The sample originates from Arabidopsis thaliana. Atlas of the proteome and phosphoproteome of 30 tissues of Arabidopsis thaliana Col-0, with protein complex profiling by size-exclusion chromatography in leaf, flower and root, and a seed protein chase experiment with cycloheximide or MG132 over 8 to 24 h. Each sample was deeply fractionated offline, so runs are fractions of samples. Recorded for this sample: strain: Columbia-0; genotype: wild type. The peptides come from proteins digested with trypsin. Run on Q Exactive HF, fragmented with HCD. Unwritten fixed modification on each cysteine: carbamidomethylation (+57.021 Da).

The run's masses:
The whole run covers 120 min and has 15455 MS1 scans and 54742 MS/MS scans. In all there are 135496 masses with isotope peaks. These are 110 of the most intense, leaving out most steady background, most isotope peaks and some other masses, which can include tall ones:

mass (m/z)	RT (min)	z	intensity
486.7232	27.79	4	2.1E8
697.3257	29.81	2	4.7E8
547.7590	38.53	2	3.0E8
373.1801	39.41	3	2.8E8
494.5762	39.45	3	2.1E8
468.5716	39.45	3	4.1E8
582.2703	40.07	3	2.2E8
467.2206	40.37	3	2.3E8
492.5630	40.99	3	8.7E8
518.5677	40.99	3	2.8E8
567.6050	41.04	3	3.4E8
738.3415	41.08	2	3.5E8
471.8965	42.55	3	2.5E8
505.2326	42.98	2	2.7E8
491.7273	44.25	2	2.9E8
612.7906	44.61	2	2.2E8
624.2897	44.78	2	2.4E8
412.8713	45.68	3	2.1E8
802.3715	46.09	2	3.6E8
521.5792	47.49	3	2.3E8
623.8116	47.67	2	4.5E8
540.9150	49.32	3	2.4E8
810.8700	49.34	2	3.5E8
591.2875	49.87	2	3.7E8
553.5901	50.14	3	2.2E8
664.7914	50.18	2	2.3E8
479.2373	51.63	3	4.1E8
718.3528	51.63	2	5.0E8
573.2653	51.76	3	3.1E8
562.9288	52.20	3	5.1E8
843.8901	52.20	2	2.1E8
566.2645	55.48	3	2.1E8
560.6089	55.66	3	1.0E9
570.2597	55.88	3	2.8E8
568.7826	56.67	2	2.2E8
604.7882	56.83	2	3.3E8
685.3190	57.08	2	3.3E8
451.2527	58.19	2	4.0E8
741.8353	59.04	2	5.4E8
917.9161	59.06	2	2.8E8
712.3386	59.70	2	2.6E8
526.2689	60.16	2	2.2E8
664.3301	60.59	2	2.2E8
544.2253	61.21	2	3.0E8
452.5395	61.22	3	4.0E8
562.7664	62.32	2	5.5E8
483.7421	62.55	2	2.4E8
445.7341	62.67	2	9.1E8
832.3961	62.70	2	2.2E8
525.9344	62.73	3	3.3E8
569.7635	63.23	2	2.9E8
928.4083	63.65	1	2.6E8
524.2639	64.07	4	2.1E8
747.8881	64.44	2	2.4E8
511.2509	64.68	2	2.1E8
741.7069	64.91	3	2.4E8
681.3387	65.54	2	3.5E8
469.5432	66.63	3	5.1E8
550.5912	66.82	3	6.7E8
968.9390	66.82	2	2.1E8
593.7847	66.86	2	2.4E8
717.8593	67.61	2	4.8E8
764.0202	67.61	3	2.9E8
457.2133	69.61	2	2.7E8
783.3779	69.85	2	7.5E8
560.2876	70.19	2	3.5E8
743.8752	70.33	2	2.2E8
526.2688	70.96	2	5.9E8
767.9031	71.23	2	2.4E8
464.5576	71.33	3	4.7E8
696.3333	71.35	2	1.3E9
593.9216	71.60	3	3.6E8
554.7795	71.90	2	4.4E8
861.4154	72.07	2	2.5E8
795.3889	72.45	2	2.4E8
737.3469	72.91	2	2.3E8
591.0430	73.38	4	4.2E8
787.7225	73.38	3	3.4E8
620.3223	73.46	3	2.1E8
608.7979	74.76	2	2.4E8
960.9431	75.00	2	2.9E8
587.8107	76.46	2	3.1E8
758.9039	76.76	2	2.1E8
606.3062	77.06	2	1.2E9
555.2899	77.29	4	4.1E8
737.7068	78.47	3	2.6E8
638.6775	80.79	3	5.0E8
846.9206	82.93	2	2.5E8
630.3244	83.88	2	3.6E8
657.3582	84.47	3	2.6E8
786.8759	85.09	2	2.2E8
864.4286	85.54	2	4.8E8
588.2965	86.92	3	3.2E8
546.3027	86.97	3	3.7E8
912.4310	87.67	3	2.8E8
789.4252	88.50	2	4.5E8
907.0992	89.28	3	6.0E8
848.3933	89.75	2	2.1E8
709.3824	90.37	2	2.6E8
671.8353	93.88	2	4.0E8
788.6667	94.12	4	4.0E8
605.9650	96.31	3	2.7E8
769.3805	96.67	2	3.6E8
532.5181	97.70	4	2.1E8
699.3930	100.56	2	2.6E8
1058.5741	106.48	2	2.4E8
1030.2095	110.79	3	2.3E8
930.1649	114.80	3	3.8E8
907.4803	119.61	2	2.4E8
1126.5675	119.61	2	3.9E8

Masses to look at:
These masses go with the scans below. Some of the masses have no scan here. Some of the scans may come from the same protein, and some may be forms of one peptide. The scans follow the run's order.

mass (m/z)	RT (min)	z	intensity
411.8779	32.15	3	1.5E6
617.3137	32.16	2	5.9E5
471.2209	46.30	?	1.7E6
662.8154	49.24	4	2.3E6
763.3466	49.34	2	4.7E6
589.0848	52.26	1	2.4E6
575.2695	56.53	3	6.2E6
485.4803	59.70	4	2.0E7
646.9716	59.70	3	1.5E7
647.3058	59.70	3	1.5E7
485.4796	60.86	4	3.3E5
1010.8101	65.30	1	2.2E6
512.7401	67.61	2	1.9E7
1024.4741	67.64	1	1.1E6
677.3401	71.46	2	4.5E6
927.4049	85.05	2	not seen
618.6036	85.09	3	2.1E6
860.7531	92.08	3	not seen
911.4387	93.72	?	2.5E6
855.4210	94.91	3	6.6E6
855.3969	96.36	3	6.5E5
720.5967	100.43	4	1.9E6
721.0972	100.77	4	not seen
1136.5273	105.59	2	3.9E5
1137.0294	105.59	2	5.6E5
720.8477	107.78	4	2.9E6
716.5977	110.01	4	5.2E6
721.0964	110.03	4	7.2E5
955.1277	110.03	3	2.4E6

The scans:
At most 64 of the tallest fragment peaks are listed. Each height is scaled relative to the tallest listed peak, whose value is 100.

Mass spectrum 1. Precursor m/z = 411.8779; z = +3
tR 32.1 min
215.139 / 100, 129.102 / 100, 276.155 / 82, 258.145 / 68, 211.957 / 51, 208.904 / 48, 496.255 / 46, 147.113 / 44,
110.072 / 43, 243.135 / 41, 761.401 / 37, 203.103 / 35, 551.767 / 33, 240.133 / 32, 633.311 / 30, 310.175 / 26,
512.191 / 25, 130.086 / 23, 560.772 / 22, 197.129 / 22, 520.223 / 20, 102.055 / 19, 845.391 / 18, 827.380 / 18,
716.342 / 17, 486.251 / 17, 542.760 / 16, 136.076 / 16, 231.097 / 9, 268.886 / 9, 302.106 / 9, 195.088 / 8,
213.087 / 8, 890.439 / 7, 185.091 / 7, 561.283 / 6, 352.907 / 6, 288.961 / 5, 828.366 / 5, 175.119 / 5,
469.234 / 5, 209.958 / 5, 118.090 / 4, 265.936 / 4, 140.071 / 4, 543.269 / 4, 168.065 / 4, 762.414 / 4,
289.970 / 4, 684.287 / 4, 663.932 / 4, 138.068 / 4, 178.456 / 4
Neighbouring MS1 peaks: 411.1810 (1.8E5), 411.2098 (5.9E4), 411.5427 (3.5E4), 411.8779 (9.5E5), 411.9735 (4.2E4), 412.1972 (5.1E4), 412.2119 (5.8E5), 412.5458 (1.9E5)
Leading candidate: LETEKLEDEK 99%
Peak annotations:
147.113 → y1
276.155 → y2
520.223 → y4
633.311 → y5
761.401 → y6
890.439 → y7
496.255 → y8++
560.772 → y9++
243.135 → b2
129.102 → y1-H2O
130.086 → y1-NH3
258.145 → y2-H2O
551.767 → y9-H2O++
215.139 → a2
203.103 → internal ET-CO
213.087 → internal ET-H2O
231.097 → internal ET
102.055 → E immonium

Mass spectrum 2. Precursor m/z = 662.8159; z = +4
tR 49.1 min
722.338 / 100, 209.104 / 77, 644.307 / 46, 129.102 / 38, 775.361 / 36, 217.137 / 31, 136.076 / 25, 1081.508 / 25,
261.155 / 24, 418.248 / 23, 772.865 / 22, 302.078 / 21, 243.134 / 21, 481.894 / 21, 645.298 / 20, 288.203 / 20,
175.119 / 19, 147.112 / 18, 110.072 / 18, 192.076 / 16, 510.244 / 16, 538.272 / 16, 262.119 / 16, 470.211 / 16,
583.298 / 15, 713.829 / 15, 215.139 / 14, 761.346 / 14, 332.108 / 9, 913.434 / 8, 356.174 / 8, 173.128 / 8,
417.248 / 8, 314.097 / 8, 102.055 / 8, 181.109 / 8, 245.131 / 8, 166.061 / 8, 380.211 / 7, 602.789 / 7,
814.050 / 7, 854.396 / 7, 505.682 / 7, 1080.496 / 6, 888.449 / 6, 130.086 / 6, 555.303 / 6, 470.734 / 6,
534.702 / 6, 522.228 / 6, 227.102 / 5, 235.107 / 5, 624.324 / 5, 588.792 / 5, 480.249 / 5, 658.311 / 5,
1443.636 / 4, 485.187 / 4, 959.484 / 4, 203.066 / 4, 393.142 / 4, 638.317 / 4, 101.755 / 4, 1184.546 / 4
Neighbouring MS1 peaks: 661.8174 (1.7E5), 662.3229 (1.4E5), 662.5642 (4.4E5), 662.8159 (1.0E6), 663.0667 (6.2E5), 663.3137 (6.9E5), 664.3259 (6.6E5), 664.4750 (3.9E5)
Leading candidate: AHFNIKNDYTPEEEAEVRNENK at M+1 99%
Peak annotations:
147.112 → y1
261.155 → y2
380.211 → y6++
888.449 → y7
959.484 → y8
480.249 → y8++
722.338 → y12++
481.894 → y12+++
772.865 → y13++
854.396 → y14++
209.104 → b2
356.174 → b3
470.211 → b4
583.298 → b5
470.734 → b8++
602.789 → b10++
129.102 → y1-H2O
130.086 → y1-NH3
713.829 → y12-NH3++
1080.496 → y18-H2O++
227.102 → b4-NH3++
181.109 → a2
555.303 → a5
658.311 → parent-NH3++++
262.119 → internal FN
393.142 → internal NDY
485.187 → internal PEEE
102.055 → E immonium
110.072 → H immonium
136.076 → Y immonium

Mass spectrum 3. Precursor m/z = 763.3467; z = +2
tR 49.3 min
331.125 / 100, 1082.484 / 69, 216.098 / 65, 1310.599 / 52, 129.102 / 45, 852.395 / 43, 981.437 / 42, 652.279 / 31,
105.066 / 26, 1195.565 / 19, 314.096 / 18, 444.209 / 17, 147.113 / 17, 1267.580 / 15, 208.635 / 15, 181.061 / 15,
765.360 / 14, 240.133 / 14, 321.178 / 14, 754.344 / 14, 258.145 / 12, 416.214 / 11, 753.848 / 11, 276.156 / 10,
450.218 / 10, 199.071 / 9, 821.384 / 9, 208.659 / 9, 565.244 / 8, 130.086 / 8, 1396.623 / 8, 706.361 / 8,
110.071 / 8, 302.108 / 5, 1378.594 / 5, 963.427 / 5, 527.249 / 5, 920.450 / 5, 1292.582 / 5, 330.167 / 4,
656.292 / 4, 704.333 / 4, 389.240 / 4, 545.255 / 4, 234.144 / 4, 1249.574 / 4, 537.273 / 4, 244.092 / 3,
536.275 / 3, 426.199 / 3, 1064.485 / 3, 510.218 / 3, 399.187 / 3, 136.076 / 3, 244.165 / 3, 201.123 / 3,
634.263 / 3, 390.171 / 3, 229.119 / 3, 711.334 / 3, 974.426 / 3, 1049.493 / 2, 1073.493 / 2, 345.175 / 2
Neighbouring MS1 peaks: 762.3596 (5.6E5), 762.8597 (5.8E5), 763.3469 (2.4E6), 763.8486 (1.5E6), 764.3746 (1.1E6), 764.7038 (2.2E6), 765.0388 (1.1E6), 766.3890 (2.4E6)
Leading candidate: SQDLTESLSDESSK 99%
Peak annotations:
147.113 → y1
234.144 → y2
321.178 → y3
450.218 → y4
565.244 → y5
652.279 → y6
765.360 → y7
852.395 → y8
981.437 → y9
1082.484 → y10
1195.565 → y11
1310.599 → y12
216.098 → b2
331.125 → b3
444.209 → b4
545.255 → b5
129.102 → y1-H2O
130.086 → y1-NH3
634.263 → y6-H2O
963.427 → y9-H2O
1064.485 → y10-H2O
1292.582 → y12-H2O
199.071 → b2-NH3
314.096 → b3-NH3
426.199 → b4-H2O
527.249 → b5-H2O
656.292 → b6-H2O
416.214 → a4
754.344 → parent-H2O++
201.123 → internal SL
229.119 → internal DL
244.092 → internal QD
330.167 → internal DLT

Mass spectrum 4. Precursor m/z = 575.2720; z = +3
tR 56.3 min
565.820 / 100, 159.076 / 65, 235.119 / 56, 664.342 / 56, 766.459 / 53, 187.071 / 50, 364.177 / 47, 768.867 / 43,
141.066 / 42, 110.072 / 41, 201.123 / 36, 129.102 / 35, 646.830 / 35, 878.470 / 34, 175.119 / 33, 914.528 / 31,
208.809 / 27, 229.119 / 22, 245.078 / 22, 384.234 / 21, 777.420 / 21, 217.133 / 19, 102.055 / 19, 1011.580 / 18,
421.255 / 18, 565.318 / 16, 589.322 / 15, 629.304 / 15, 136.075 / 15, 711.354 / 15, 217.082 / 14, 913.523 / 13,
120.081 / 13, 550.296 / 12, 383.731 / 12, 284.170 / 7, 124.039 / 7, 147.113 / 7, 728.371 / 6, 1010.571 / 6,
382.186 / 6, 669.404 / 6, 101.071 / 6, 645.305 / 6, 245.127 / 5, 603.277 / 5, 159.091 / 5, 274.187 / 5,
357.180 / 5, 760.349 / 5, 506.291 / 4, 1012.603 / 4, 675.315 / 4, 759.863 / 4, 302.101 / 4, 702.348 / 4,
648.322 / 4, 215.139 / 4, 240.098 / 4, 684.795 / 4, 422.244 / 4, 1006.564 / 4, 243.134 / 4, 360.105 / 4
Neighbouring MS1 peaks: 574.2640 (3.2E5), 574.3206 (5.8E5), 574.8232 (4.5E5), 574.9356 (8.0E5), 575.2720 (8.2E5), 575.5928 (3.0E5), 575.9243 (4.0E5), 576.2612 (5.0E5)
Leading candidate: GEDEDGNKTINEFVR at M+1 99%
Peak annotations:
175.119 → y1
274.187 → y2
421.255 → y3
550.296 → y4
664.342 → y5
777.420 → y6
878.470 → y7
1006.564 → y8
589.322 → y10++
646.830 → y11++
711.354 → y12++
768.867 → y13++
187.071 → b2
302.101 → b3
702.348 → y12-H2O++
759.863 → y13-H2O++
760.349 → y13-NH3++
159.076 → a2
360.105 → internal DED
102.055 → E immonium
120.081 → F immonium

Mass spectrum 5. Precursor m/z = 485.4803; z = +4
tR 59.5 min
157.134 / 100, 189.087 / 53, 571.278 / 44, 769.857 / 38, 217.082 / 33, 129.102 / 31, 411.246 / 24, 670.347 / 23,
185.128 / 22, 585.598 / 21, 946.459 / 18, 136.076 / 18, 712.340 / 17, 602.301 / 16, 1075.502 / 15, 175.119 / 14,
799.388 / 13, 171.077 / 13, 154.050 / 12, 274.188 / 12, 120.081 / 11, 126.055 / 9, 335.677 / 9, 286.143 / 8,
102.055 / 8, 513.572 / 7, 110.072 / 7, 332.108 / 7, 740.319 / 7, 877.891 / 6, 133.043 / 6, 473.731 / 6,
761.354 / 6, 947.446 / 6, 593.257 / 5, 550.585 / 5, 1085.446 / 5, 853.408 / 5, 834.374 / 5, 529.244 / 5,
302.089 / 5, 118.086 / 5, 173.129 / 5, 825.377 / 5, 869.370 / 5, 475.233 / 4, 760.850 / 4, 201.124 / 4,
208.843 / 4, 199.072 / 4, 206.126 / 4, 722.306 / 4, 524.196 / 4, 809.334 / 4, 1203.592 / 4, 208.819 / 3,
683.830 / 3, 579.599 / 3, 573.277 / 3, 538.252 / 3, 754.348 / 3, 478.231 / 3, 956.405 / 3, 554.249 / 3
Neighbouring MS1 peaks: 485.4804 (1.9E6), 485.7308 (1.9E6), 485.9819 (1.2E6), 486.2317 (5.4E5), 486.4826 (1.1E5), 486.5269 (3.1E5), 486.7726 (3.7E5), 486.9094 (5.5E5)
Leading candidate: ALSEDGYKEFEVCHVR 99%
Peak annotations:
175.119 → y1
274.188 → y2
411.246 → y3
206.126 → y3++
571.278 → y4
286.143 → y4++
670.347 → y5
335.677 → y5++
799.388 → y6
946.459 → y7
473.731 → y7++
1075.502 → y8
538.252 → y8++
1203.592 → y9
602.301 → y9++
683.830 → y10++
712.340 → y11++
475.233 → y11+++
769.857 → y12++
513.572 → y12+++
834.374 → y13++
877.891 → y14++
585.598 → y14+++
185.128 → b2
554.249 → y4-NH3
529.244 → y8-H2O++
760.850 → y12-H2O++
825.377 → y13-H2O++
869.370 → y14-NH3++
157.134 → a2
173.129 → internal LS-CO
189.087 → internal SE-CO
199.072 → internal SE-H2O
201.124 → internal LS
217.082 → internal SE
332.108 → internal SED
478.231 → internal GYKE
102.055 → E immonium
110.072 → H immonium
120.081 → F immonium
133.043 → C(cam) immonium
136.076 → Y immonium
761.354 → y12-H2O++ isotope

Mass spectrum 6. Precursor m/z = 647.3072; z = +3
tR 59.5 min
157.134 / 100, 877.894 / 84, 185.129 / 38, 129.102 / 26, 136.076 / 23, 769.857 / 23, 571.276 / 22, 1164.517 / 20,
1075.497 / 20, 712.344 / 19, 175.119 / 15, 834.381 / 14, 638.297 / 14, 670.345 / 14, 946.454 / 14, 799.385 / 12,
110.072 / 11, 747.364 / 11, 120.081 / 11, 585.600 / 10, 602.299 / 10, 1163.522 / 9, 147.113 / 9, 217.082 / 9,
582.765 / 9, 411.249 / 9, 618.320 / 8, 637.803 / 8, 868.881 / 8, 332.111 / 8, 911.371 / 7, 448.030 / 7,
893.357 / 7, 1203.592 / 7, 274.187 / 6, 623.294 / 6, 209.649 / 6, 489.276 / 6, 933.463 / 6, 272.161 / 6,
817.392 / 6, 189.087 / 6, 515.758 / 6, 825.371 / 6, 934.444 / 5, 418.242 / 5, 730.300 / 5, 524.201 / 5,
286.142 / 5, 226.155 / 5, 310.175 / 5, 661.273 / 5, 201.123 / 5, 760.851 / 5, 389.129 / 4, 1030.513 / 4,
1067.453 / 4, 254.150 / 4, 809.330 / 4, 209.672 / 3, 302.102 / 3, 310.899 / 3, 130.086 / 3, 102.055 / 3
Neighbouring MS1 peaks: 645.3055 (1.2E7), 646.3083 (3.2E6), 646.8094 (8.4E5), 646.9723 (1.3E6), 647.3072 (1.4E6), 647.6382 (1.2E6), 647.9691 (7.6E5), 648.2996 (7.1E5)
Leading candidate: ALSEDGYKEFEVCHVR at M+1 99%
Peak annotations:
175.119 → y1
274.187 → y2
411.249 → y3
571.276 → y4
286.142 → y4++
670.345 → y5
799.385 → y6
946.454 → y7
1075.497 → y8
1203.592 → y9
602.299 → y9++
712.344 → y11++
769.857 → y12++
834.381 → y13++
877.894 → y14++
585.600 → y14+++
934.444 → y15++
623.294 → y15+++
185.129 → b2
272.161 → b3
760.851 → y12-H2O++
825.371 → y13-H2O++
868.881 → y14-H2O++
254.150 → b3-H2O
157.134 → a2
189.087 → internal SE-CO
201.123 → internal LS
217.082 → internal SE
332.111 → internal SED
389.129 → internal SEDG
102.055 → E immonium
110.072 → H immonium
120.081 → F immonium
136.076 → Y immonium

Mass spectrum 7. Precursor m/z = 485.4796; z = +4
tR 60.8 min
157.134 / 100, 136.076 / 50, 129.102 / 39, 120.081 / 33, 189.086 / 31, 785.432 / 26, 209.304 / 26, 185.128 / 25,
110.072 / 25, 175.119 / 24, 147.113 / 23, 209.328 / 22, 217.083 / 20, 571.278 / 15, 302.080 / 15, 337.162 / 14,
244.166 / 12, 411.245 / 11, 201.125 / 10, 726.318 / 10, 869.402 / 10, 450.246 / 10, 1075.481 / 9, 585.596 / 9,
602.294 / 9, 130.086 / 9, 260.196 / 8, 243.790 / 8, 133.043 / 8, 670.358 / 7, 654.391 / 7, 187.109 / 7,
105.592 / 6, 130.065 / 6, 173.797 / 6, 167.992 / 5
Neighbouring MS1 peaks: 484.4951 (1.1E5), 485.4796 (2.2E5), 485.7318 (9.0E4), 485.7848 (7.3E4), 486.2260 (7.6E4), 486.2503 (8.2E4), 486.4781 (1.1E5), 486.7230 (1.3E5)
Same precursor as scan 5. The peaks in common include that scan's b2, y1, y3, y4, y5, y8, y9++ and y14+++.
Leading candidate: ALSEDGYKEFEVCHVR 90%
Peak annotations:
175.119 → y1
411.245 → y3
571.278 → y4
670.358 → y5
1075.481 → y8
602.294 → y9++
585.596 → y14+++
185.128 → b2
157.134 → a2
244.166 → a3
189.086 → internal SE-CO
201.125 → internal LS
217.083 → internal SE
110.072 → H immonium
120.081 → F immonium
133.043 → C(cam) immonium
136.076 → Y immonium

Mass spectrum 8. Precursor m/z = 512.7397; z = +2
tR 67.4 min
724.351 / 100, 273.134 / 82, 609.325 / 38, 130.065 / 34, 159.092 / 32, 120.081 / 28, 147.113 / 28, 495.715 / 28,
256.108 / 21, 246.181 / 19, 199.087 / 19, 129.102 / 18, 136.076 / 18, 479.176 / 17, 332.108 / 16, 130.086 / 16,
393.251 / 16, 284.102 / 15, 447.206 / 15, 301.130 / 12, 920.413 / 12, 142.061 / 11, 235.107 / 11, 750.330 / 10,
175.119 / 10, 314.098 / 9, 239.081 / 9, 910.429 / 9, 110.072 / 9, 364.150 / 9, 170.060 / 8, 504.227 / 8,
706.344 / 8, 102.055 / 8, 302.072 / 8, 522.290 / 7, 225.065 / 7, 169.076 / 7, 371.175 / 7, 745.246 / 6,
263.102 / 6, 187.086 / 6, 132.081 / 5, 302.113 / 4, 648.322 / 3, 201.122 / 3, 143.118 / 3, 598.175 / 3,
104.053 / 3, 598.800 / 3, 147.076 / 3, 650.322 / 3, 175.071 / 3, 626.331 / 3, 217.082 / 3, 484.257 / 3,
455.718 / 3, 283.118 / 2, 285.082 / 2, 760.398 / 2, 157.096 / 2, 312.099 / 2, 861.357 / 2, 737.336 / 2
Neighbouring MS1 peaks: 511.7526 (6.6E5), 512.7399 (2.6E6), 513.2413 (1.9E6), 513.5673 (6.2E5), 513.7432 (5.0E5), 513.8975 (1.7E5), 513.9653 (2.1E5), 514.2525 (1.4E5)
Leading candidate: NWDSEFVK 99%
Peak annotations:
147.113 → y1
246.181 → y2
393.251 → y3
522.290 → y4
609.325 → y5
724.351 → y6
910.429 → y7
455.718 → y7++
301.130 → b2
129.102 → y1-H2O
130.086 → y1-NH3
706.344 → y6-H2O
447.206 → y7-NH3++
283.118 → b2-H2O
284.102 → b2-NH3
273.134 → a2
504.227 → parent-NH3++
217.082 → internal SE
302.113 → internal WD
314.098 → internal DSE-H2O
332.108 → internal DSE
364.150 → internal SEF
479.176 → internal DSEF
102.055 → E immonium
120.081 → F immonium
159.092 → W immonium

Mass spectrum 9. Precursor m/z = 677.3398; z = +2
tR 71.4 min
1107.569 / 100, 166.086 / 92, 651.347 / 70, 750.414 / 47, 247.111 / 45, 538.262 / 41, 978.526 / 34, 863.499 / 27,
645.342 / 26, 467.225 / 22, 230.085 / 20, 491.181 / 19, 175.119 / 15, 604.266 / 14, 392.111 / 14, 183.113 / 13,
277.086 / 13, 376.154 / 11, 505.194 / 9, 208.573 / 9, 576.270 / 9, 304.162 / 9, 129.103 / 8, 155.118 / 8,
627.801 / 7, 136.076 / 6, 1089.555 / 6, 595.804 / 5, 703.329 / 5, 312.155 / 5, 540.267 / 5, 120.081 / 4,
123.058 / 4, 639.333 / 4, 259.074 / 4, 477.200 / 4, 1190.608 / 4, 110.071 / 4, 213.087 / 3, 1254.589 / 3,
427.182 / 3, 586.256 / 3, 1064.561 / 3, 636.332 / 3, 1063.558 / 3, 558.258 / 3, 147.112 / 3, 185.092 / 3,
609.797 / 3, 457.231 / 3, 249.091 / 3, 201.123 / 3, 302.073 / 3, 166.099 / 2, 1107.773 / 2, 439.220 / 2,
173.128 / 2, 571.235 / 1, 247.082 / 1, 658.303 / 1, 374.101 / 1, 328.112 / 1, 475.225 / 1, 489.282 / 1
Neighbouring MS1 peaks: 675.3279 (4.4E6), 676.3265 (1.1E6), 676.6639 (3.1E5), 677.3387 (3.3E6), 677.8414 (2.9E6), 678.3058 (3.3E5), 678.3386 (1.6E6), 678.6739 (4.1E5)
Leading candidate: VM(+15.99)EDLVLAYER 99%
Peak annotations:
175.119 → y1
304.162 → y2
467.225 → y3
538.262 → y4
651.347 → y5
750.414 → y6
863.499 → y7
978.526 → y8
1107.569 → y9
627.801 → y10++
247.111 → b2
376.154 → b3
491.181 → b4
604.266 → b5
703.329 → b6
1089.555 → y9-H2O
1190.608 → y10-CH4SO
595.804 → y10-CH4SO++
183.113 → b2-CH4SO
312.155 → b3-CH4SO
427.182 → b4-CH4SO
540.267 → b5-CH4SO
586.256 → b5-H2O
639.333 → b6-CH4SO
576.270 → a5
645.342 → parent-CH4SO++
249.091 → internal M(+15.99)E-CO
259.074 → internal M(+15.99)E-H2O
277.086 → internal M(+15.99)E
374.101 → internal M(+15.99)ED-H2O
392.111 → internal M(+15.99)ED
457.231 → internal EDLV
505.194 → internal M(+15.99)EDL
136.076 → Y immonium

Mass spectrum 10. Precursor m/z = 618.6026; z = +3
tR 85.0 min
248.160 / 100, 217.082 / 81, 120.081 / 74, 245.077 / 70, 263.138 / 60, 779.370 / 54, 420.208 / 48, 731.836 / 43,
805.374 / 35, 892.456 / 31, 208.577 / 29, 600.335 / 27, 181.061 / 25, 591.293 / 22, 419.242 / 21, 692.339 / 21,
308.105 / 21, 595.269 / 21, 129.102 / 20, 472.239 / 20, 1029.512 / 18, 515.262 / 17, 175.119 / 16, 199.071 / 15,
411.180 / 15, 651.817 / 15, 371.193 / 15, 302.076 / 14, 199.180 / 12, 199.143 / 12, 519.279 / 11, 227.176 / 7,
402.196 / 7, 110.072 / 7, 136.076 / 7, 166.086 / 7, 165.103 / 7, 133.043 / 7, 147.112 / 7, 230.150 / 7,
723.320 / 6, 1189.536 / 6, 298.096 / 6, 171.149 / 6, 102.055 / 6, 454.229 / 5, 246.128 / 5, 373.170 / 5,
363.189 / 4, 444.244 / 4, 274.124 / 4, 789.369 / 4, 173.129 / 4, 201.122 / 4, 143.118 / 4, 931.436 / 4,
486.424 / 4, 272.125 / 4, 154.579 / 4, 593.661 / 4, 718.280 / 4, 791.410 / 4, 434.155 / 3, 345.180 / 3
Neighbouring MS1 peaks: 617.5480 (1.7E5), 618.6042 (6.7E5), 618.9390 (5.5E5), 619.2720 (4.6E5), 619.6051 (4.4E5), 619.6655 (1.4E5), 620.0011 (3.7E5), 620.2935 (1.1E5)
Leading candidate: DEFCLCHLSTGDMLR 99%
Peak annotations:
175.119 → y1
419.242 → y3
591.293 → y5
692.339 → y6
779.370 → y7
892.456 → y8
1029.512 → y9
515.262 → y9++
1189.536 → y10
595.269 → y10++
651.817 → y11++
731.836 → y12++
805.374 → y13++
245.077 → b2
718.280 → b12++
723.320 → y12-NH3++
217.082 → a2
173.129 → internal LS-CO
201.122 → internal LS
246.128 → internal CL-CO
274.124 → internal CL
298.096 → internal CH
308.105 → internal FC
411.180 → internal LCH
434.155 → internal CLC
102.055 → E immonium
110.072 → H immonium
120.081 → F immonium
133.043 → C(cam) immonium

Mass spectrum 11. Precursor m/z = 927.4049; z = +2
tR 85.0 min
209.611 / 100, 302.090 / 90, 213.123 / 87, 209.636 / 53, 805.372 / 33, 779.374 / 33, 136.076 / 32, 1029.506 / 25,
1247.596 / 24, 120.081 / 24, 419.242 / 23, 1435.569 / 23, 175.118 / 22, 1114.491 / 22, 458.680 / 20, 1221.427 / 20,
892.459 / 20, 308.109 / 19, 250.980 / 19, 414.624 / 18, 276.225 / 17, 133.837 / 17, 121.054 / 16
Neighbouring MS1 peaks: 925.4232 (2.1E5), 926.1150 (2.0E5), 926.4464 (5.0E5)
Same neutral mass as scan 10, at another charge and at about the same time. Recurring here: that scan's y1, y3, y7, y8, y9 and y13++.
Leading candidate: DEFCLCHLSTGDMLR 90%
Peak annotations:
175.118 → y1
419.242 → y3
779.374 → y7
892.459 → y8
1029.506 → y9
805.372 → y13++
1435.569 → b12
120.081 → F immonium

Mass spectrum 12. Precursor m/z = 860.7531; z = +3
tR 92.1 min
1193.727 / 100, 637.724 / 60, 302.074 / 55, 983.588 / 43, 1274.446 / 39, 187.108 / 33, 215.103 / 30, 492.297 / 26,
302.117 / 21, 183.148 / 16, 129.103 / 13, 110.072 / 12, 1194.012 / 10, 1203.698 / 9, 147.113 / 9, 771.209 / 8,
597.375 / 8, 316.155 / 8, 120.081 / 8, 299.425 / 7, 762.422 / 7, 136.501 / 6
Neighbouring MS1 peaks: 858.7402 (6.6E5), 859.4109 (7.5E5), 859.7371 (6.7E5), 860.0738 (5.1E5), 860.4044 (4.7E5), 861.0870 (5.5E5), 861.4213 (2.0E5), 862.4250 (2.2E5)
Leading candidate: HM(+15.99)IEDDCADNGIPLPNVTGAILAK 60%; alternatively anything else 40%
Peak annotations:
147.113 → y1
983.588 → y10
492.297 → y10++
1193.727 → y12
597.375 → y12++
1274.446 → b11
637.724 → b11++
129.103 → y1-H2O
110.072 → H immonium

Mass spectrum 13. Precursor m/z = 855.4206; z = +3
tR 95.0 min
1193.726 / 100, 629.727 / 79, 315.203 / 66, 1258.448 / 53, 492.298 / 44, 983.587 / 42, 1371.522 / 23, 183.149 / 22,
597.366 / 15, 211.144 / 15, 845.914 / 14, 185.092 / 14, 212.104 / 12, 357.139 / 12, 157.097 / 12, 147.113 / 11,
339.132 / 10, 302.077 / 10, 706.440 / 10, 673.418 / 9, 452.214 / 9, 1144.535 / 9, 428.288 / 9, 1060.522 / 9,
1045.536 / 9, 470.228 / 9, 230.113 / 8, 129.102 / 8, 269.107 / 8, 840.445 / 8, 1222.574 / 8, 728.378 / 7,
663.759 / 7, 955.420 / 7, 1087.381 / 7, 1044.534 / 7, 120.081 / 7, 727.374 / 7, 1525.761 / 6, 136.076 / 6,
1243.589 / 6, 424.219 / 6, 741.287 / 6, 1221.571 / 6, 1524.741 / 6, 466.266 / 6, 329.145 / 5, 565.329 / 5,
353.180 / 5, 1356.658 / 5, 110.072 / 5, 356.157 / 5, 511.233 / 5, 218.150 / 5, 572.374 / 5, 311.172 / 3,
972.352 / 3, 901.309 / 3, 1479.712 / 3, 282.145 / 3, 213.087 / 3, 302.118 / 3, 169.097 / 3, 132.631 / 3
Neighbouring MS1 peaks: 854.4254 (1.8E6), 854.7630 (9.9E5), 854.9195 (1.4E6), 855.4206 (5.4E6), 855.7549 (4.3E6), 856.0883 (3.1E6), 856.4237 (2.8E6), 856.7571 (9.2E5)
Leading candidate: HMIEDDCADNGIPLPNVTGAILAK 99%
Peak annotations:
147.113 → y1
218.150 → y2
572.374 → y6
673.418 → y7
983.587 → y10
492.298 → y10++
1193.726 → y12
597.366 → y12++
269.107 → b2
511.233 → b4
741.287 → b6
901.309 → b7
972.352 → b8
1087.381 → b9
1258.448 → b11
629.727 → b11++
1371.522 → b12
129.102 → y1-H2O
183.149 → internal IP-CO
211.144 → internal IP
212.104 → internal PN
230.113 → internal TGA
311.172 → internal PNV
110.072 → H immonium
Likely interfering peptide: SPPALVYDFSQLDEK/2 at m/z 854.92, with b2 185.092, b3 282.145, b4 353.180, b5 466.266, y10 1243.589

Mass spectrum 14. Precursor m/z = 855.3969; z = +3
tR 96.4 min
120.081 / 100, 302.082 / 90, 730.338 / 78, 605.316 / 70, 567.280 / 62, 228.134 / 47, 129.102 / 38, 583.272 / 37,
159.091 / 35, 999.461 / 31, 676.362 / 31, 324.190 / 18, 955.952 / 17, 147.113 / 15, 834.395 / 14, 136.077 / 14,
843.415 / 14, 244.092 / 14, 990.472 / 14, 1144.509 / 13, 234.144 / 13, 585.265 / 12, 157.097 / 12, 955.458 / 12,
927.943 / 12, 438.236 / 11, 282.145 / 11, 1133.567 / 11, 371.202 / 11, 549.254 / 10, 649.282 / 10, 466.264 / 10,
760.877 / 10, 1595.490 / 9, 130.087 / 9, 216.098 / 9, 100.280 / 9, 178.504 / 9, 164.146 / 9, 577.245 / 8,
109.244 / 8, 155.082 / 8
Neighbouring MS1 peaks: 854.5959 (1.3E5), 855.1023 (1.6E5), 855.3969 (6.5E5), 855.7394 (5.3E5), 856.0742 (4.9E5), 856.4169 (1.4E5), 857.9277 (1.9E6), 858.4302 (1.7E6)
Leading candidate: (-17.03)-QVLNESGWFNTGDTGWIAPHHSK 90%
Peak annotations:
147.113 → y1
234.144 → y2
371.202 → y3
605.316 → y5
676.362 → y6
1133.567 → y10
760.877 → y14++
834.395 → y15++
955.952 → y17++
999.461 → y18++
324.190 → b3
438.236 → b4
567.280 → b5
129.102 → y1-H2O
130.087 → y1-NH3
990.472 → y18-H2O++
216.098 → internal NT
228.134 → internal LN
244.092 → internal NE
120.081 → F immonium
159.091 → W immonium

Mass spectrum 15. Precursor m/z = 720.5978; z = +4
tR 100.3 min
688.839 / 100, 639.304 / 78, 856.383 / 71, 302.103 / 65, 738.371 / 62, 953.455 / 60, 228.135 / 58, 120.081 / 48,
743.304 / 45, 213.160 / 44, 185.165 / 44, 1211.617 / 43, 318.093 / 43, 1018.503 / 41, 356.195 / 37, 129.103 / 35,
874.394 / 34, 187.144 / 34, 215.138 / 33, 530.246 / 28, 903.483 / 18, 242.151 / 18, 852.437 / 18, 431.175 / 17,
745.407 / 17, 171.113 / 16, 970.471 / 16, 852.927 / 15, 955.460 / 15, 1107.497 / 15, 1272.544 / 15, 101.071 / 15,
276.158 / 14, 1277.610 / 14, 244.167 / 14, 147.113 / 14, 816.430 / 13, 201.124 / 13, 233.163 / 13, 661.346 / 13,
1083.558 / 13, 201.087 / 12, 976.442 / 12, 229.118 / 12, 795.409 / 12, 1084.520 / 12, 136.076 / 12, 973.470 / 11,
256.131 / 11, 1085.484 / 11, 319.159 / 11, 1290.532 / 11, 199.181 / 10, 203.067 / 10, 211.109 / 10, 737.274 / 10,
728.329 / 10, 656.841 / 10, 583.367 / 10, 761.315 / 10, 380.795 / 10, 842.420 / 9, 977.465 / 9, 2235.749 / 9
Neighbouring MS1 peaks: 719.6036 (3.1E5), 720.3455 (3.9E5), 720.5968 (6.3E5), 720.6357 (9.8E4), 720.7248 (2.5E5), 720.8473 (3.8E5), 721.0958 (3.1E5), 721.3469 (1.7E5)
Leading candidate: EAMDKGELVSDDLVVGIMDEAM(+15.99)NRPK at M+1 98%
Peak annotations:
147.113 → y1
244.167 → y2
661.346 → y5
976.442 → y8
1107.497 → y9
1277.610 → y11
639.304 → y11++
688.839 → y12++
738.371 → y13++
852.437 → y15++
953.455 → y17++
201.087 → b2
761.315 → b7
874.394 → b8
973.470 → b9
129.103 → y1-H2O
656.841 → y12-CH4SO++
743.304 → b7-H2O
856.383 → b8-H2O
955.460 → b9-H2O
1272.544 → b12-H2O
318.093 → internal SDD
431.175 → internal SDDL

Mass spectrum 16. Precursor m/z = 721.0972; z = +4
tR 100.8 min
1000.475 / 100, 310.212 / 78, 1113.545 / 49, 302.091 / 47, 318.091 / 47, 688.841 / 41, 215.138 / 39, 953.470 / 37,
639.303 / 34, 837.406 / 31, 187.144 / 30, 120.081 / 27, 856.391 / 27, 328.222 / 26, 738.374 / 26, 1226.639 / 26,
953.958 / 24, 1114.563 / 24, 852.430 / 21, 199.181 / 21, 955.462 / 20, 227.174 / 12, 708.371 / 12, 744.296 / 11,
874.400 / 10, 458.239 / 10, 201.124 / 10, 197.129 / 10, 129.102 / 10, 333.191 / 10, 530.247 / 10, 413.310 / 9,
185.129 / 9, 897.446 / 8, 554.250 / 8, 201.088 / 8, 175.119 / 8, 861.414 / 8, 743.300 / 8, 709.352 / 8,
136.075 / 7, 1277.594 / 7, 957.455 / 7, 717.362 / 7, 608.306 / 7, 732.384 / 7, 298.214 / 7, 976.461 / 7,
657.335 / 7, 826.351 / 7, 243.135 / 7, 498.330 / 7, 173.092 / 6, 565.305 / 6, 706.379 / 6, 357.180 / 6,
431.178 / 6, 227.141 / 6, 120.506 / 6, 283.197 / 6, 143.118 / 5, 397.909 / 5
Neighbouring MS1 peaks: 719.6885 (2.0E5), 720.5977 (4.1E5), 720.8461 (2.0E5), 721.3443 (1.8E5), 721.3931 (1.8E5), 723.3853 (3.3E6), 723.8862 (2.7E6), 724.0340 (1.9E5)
Leading candidate: EAMDKGELVSDDLVVGIMDEAM(+15.99)NRPK at M+3 90%
Peak annotations:
732.384 → y6
861.414 → y7
976.461 → y8
554.250 → y9++
1277.594 → y11
639.303 → y11++
688.841 → y12++
738.374 → y13++
852.430 → y15++
953.470 → y17++
201.088 → b2
874.400 → b8
129.102 → y1-H2O
227.141 → y2-NH3
706.379 → y13-CH4SO++
743.300 → b7-H2O
744.296 → b7-NH3
856.391 → b8-H2O
955.462 → b9-H2O
1000.475 → b19-H2O++
173.092 → a2
431.178 → internal SDDL

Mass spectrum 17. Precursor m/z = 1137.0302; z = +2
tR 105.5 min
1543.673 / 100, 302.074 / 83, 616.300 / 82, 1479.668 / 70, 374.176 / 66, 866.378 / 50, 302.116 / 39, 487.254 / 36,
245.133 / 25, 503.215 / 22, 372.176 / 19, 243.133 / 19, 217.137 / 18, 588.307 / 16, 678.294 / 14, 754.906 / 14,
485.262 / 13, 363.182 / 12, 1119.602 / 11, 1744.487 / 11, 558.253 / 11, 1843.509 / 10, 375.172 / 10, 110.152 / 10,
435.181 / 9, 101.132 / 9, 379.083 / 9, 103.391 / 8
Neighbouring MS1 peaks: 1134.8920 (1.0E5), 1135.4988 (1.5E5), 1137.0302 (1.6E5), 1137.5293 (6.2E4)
Leading candidate: MIELEIPTM(+15.99)AFNPYGGEMGR at M+1 90%
Peak annotations:
363.182 → y3
866.378 → y8
1543.673 → y14
245.133 → b2
374.176 → b3
487.254 → b4
616.300 → b5
1479.668 → y14-CH4SO
217.137 → a2
588.307 → a5
243.133 → internal IE
372.176 → internal ELE
485.262 → internal IELE
678.294 → internal PTM(+15.99)AFN

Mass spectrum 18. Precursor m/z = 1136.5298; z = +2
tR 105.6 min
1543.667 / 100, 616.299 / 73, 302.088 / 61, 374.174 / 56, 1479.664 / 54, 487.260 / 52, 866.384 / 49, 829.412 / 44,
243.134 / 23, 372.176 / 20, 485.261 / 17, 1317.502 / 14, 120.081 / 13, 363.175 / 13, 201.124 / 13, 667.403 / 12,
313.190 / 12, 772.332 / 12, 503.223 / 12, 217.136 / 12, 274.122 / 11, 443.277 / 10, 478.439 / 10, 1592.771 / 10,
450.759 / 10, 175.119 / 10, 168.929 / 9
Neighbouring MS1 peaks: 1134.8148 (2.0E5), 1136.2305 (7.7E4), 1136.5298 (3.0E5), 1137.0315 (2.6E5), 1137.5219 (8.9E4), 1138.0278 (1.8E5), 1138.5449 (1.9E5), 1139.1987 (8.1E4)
Leading candidate: MIELEIPTM(+15.99)AFNPYGGEMGR 90%
Peak annotations:
175.119 → y1
363.175 → y3
866.384 → y8
1543.667 → y14
772.332 → y14++
374.174 → b3
487.260 → b4
616.299 → b5
1479.664 → y14-CH4SO
217.136 → a2
243.134 → internal IE
372.176 → internal ELE
485.261 → internal IELE
120.081 → F immonium

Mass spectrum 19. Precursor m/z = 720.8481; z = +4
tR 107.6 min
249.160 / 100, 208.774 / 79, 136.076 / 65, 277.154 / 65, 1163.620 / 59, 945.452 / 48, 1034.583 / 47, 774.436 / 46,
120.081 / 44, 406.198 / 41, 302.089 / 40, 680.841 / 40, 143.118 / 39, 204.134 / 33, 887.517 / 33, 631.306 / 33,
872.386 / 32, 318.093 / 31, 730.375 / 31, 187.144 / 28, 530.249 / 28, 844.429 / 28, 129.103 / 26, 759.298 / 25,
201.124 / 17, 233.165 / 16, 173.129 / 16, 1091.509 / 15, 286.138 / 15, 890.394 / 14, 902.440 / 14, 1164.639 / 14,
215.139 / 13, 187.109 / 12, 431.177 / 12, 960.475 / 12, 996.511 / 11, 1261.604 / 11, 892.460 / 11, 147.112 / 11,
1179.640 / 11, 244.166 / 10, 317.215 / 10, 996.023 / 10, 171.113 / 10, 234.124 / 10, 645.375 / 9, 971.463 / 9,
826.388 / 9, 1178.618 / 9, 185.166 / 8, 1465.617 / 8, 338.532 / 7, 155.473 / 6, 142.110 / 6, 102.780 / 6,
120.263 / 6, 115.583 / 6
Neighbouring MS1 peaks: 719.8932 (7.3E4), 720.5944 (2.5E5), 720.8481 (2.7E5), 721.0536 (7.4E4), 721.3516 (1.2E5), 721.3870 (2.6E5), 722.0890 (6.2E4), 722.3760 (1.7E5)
Leading candidate: EAM(+15.99)DKGELVSDDLVVGIMDEAMNRPK at M+2 90%
Peak annotations:
147.112 → y1
244.166 → y2
1091.509 → y9
1261.604 → y11
631.306 → y11++
680.841 → y12++
730.375 → y13++
844.429 → y15++
945.452 → y17++
890.394 → b8
129.103 → y1-H2O
759.298 → b7-H2O
872.386 → b8-H2O
318.093 → internal SDD
431.177 → internal SDDL

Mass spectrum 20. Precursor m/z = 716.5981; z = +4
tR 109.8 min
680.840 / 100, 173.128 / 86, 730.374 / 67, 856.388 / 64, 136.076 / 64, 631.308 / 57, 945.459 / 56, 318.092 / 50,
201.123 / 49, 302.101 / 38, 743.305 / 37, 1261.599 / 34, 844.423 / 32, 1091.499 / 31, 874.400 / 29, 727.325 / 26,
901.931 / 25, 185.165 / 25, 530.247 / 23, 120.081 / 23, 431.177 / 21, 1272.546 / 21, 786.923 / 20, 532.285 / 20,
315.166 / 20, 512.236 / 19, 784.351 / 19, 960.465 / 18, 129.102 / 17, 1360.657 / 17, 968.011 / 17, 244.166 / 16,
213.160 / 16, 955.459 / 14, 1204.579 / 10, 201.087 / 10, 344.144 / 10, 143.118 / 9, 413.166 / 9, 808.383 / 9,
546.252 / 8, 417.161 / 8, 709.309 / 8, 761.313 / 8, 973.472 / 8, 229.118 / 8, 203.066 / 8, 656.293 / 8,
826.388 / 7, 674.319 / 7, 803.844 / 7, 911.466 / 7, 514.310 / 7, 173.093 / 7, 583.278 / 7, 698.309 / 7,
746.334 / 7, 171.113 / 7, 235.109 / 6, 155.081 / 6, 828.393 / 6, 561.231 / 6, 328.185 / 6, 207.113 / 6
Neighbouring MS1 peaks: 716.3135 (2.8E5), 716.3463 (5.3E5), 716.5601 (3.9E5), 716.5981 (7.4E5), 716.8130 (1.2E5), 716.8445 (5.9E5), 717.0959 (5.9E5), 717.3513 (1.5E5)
Leading candidate: EAMDKGELVSDDLVVGIMDEAMNRPK at M+1 99%
Peak annotations:
244.166 → y2
514.310 → y4
960.465 → y8
1091.499 → y9
546.252 → y9++
1204.579 → y10
1261.599 → y11
631.308 → y11++
1360.657 → y12
680.840 → y12++
730.374 → y13++
786.923 → y14++
844.423 → y15++
901.931 → y16++
945.459 → y17++
201.087 → b2
761.313 → b7
874.400 → b8
973.472 → b9
129.102 → y1-H2O
828.393 → y7-NH3
743.305 → b7-H2O
856.388 → b8-H2O
955.459 → b9-H2O
1272.546 → b12-H2O
173.093 → a2
143.118 → internal GI-CO
171.113 → internal GI
185.165 → internal LV-CO
201.123 → internal DL-CO
203.066 → internal SD
213.160 → internal LV
229.118 → internal DL
315.166 → internal KGE
318.092 → internal SDD
328.185 → internal DLV
344.144 → internal DDL
417.161 → internal VSDD
431.177 → internal SDDL

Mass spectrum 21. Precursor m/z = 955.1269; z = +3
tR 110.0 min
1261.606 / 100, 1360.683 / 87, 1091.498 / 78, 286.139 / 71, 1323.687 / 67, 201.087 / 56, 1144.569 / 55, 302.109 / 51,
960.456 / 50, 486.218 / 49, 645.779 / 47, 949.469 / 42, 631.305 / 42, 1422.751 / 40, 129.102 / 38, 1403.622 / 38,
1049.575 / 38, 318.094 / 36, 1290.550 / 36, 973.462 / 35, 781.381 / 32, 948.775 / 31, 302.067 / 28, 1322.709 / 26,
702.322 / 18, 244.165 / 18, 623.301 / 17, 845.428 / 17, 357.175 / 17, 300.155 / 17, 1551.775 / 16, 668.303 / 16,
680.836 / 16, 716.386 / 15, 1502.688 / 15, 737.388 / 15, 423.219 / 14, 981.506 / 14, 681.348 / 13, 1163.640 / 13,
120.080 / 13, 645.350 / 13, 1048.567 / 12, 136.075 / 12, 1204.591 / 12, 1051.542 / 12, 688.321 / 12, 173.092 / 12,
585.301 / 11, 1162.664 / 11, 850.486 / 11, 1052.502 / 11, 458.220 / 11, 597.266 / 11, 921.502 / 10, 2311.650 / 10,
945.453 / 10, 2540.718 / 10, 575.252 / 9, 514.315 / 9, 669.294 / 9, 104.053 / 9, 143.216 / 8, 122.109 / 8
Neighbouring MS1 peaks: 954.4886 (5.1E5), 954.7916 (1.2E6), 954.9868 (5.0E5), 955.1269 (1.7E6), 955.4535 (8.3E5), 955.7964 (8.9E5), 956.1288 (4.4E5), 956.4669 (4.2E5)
Leading candidate: EAMDKGELVSDDLVVGIMDEAMNRPK at M+1 98%
Peak annotations:
244.165 → y2
514.315 → y4
645.350 → y5
716.386 → y6
845.428 → y7
423.219 → y7++
960.456 → y8
1091.498 → y9
1204.591 → y10
1261.606 → y11
631.305 → y11++
1360.683 → y12
680.836 → y12++
945.453 → y17++
1051.542 → y19++
1144.569 → y21++
201.087 → b2
575.252 → b5
973.462 → b9
1290.550 → b12
645.779 → b12++
1403.622 → b13
702.322 → b13++
1502.688 → b14
129.102 → y1-H2O
173.092 → a2
300.155 → internal GEL
318.094 → internal SDD
104.053 → M immonium

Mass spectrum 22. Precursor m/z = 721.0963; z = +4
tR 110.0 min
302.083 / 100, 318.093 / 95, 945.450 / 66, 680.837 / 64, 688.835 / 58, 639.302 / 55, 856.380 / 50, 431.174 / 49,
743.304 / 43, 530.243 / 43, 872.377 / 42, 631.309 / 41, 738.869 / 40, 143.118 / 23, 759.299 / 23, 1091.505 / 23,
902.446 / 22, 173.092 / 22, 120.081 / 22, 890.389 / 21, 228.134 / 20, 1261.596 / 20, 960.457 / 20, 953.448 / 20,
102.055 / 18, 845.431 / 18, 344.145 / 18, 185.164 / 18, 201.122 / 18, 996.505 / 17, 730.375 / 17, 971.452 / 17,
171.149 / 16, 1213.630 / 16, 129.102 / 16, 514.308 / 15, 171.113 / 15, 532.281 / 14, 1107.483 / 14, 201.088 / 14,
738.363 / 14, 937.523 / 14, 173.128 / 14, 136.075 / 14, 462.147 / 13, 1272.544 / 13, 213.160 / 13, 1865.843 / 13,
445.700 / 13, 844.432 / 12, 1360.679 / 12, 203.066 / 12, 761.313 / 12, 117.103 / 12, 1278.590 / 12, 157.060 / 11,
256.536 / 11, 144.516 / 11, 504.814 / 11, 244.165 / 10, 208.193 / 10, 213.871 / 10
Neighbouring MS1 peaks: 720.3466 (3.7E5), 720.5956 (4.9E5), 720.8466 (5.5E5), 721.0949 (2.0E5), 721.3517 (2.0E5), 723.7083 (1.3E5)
Leading candidate: EAM(+15.99)DKGELVSDDLVVGIMDEAMNRPK at M+3 90%
Peak annotations:
244.165 → y2
514.308 → y4
845.431 → y7
960.457 → y8
1091.505 → y9
1261.596 → y11
631.309 → y11++
1360.679 → y12
680.837 → y12++
730.375 → y13++
844.432 → y15++
945.450 → y17++
201.088 → b2
890.389 → b8
445.700 → b8++
129.102 → y1-H2O
759.299 → b7-H2O
872.377 → b8-H2O
971.452 → b9-H2O
530.243 → b10-NH3++
102.055 → a1
173.092 → a2
318.093 → internal SDD
344.145 → internal DDL
431.174 → internal SDDL

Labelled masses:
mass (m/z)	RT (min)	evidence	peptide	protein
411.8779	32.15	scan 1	LETEKLEDEK	CIP1
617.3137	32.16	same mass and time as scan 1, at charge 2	LETEKLEDEK	CIP1
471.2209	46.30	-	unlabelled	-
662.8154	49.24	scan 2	AHFNIKNDYTPEEEAEVRNENK at M+1	ASK4
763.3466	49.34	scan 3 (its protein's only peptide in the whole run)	SQDLTESLSDESSK	DGP2 (rests on one peptide)
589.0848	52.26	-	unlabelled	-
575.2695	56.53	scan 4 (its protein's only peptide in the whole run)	GEDEDGNKTINEFVR at M+1	GRIK1 (rests on one peptide)
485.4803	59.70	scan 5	ALSEDGYKEFEVCHVR	Uncharacterized protein At2g38430 (O80908)
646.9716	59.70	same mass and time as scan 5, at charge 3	ALSEDGYKEFEVCHVR	Uncharacterized protein At2g38430 (O80908)
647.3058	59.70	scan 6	ALSEDGYKEFEVCHVR at M+1	Uncharacterized protein At2g38430 (O80908)
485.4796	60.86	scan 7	ALSEDGYKEFEVCHVR	Uncharacterized protein At2g38430 (O80908)
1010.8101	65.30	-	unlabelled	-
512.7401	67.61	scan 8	NWDSEFVK	ASK4
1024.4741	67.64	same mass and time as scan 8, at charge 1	NWDSEFVK	ASK4
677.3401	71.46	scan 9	VM(+15.99)EDLVLAYER	Uncharacterized protein At2g38430 (O80908)
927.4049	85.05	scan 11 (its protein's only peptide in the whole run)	DEFCLCHLSTGDMLR	ADK2 (rests on one peptide)
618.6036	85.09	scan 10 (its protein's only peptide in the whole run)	DEFCLCHLSTGDMLR	ADK2 (rests on one peptide)
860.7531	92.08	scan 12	HM(+15.99)IEDDCADNGIPLPNVTGAILAK (uncertain)	ASK4, if the peptide is right
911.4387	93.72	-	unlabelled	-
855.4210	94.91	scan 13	HMIEDDCADNGIPLPNVTGAILAK	ASK4
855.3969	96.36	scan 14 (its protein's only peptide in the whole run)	(-17.03)-QVLNESGWFNTGDTGWIAPHHSK	AAE15 (rests on one peptide)
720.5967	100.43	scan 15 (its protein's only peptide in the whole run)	EAMDKGELVSDDLVVGIMDEAM(+15.99)NRPK at M+1	ADK2 (rests on one peptide)
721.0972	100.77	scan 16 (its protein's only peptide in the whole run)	EAMDKGELVSDDLVVGIMDEAM(+15.99)NRPK at M+3	ADK2 (rests on one peptide)
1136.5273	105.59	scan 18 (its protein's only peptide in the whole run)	MIELEIPTM(+15.99)AFNPYGGEMGR	At1g30700 (rests on one peptide)
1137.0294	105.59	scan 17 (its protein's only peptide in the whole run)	MIELEIPTM(+15.99)AFNPYGGEMGR at M+1	At1g30700 (rests on one peptide)
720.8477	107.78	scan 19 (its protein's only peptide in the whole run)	EAM(+15.99)DKGELVSDDLVVGIMDEAMNRPK at M+2	ADK2 (rests on one peptide)
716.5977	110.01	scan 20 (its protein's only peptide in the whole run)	EAMDKGELVSDDLVVGIMDEAMNRPK at M+1	ADK2 (rests on one peptide)
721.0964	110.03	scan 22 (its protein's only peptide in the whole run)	EAM(+15.99)DKGELVSDDLVVGIMDEAMNRPK at M+3	ADK2 (rests on one peptide)
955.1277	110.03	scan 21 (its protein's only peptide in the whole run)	EAMDKGELVSDDLVVGIMDEAMNRPK at M+1	ADK2 (rests on one peptide)

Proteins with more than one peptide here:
- Scans 2, 8 and 13: 3 peptides of SKP1-like protein 4 (ASK4, Q9LNT9). These scans cover residues 33-56, 88-95 and 138-159 of its 163 residues. Scan 12 may belong here too.
- Scans 5, 6, 7 and 9: 2 peptides of Uncharacterized protein At2g38430 (At2g38430, O80908). These scans cover residues 122-132 and 309-324 of its 399 residues.
- Scans 10, 11, 15, 16, 19, 20, 21 and 22: 2 peptides of Adenylate kinase 3 (ADK2, Q9FK35). These scans cover residues 56-70 and 85-110 of its 248 residues.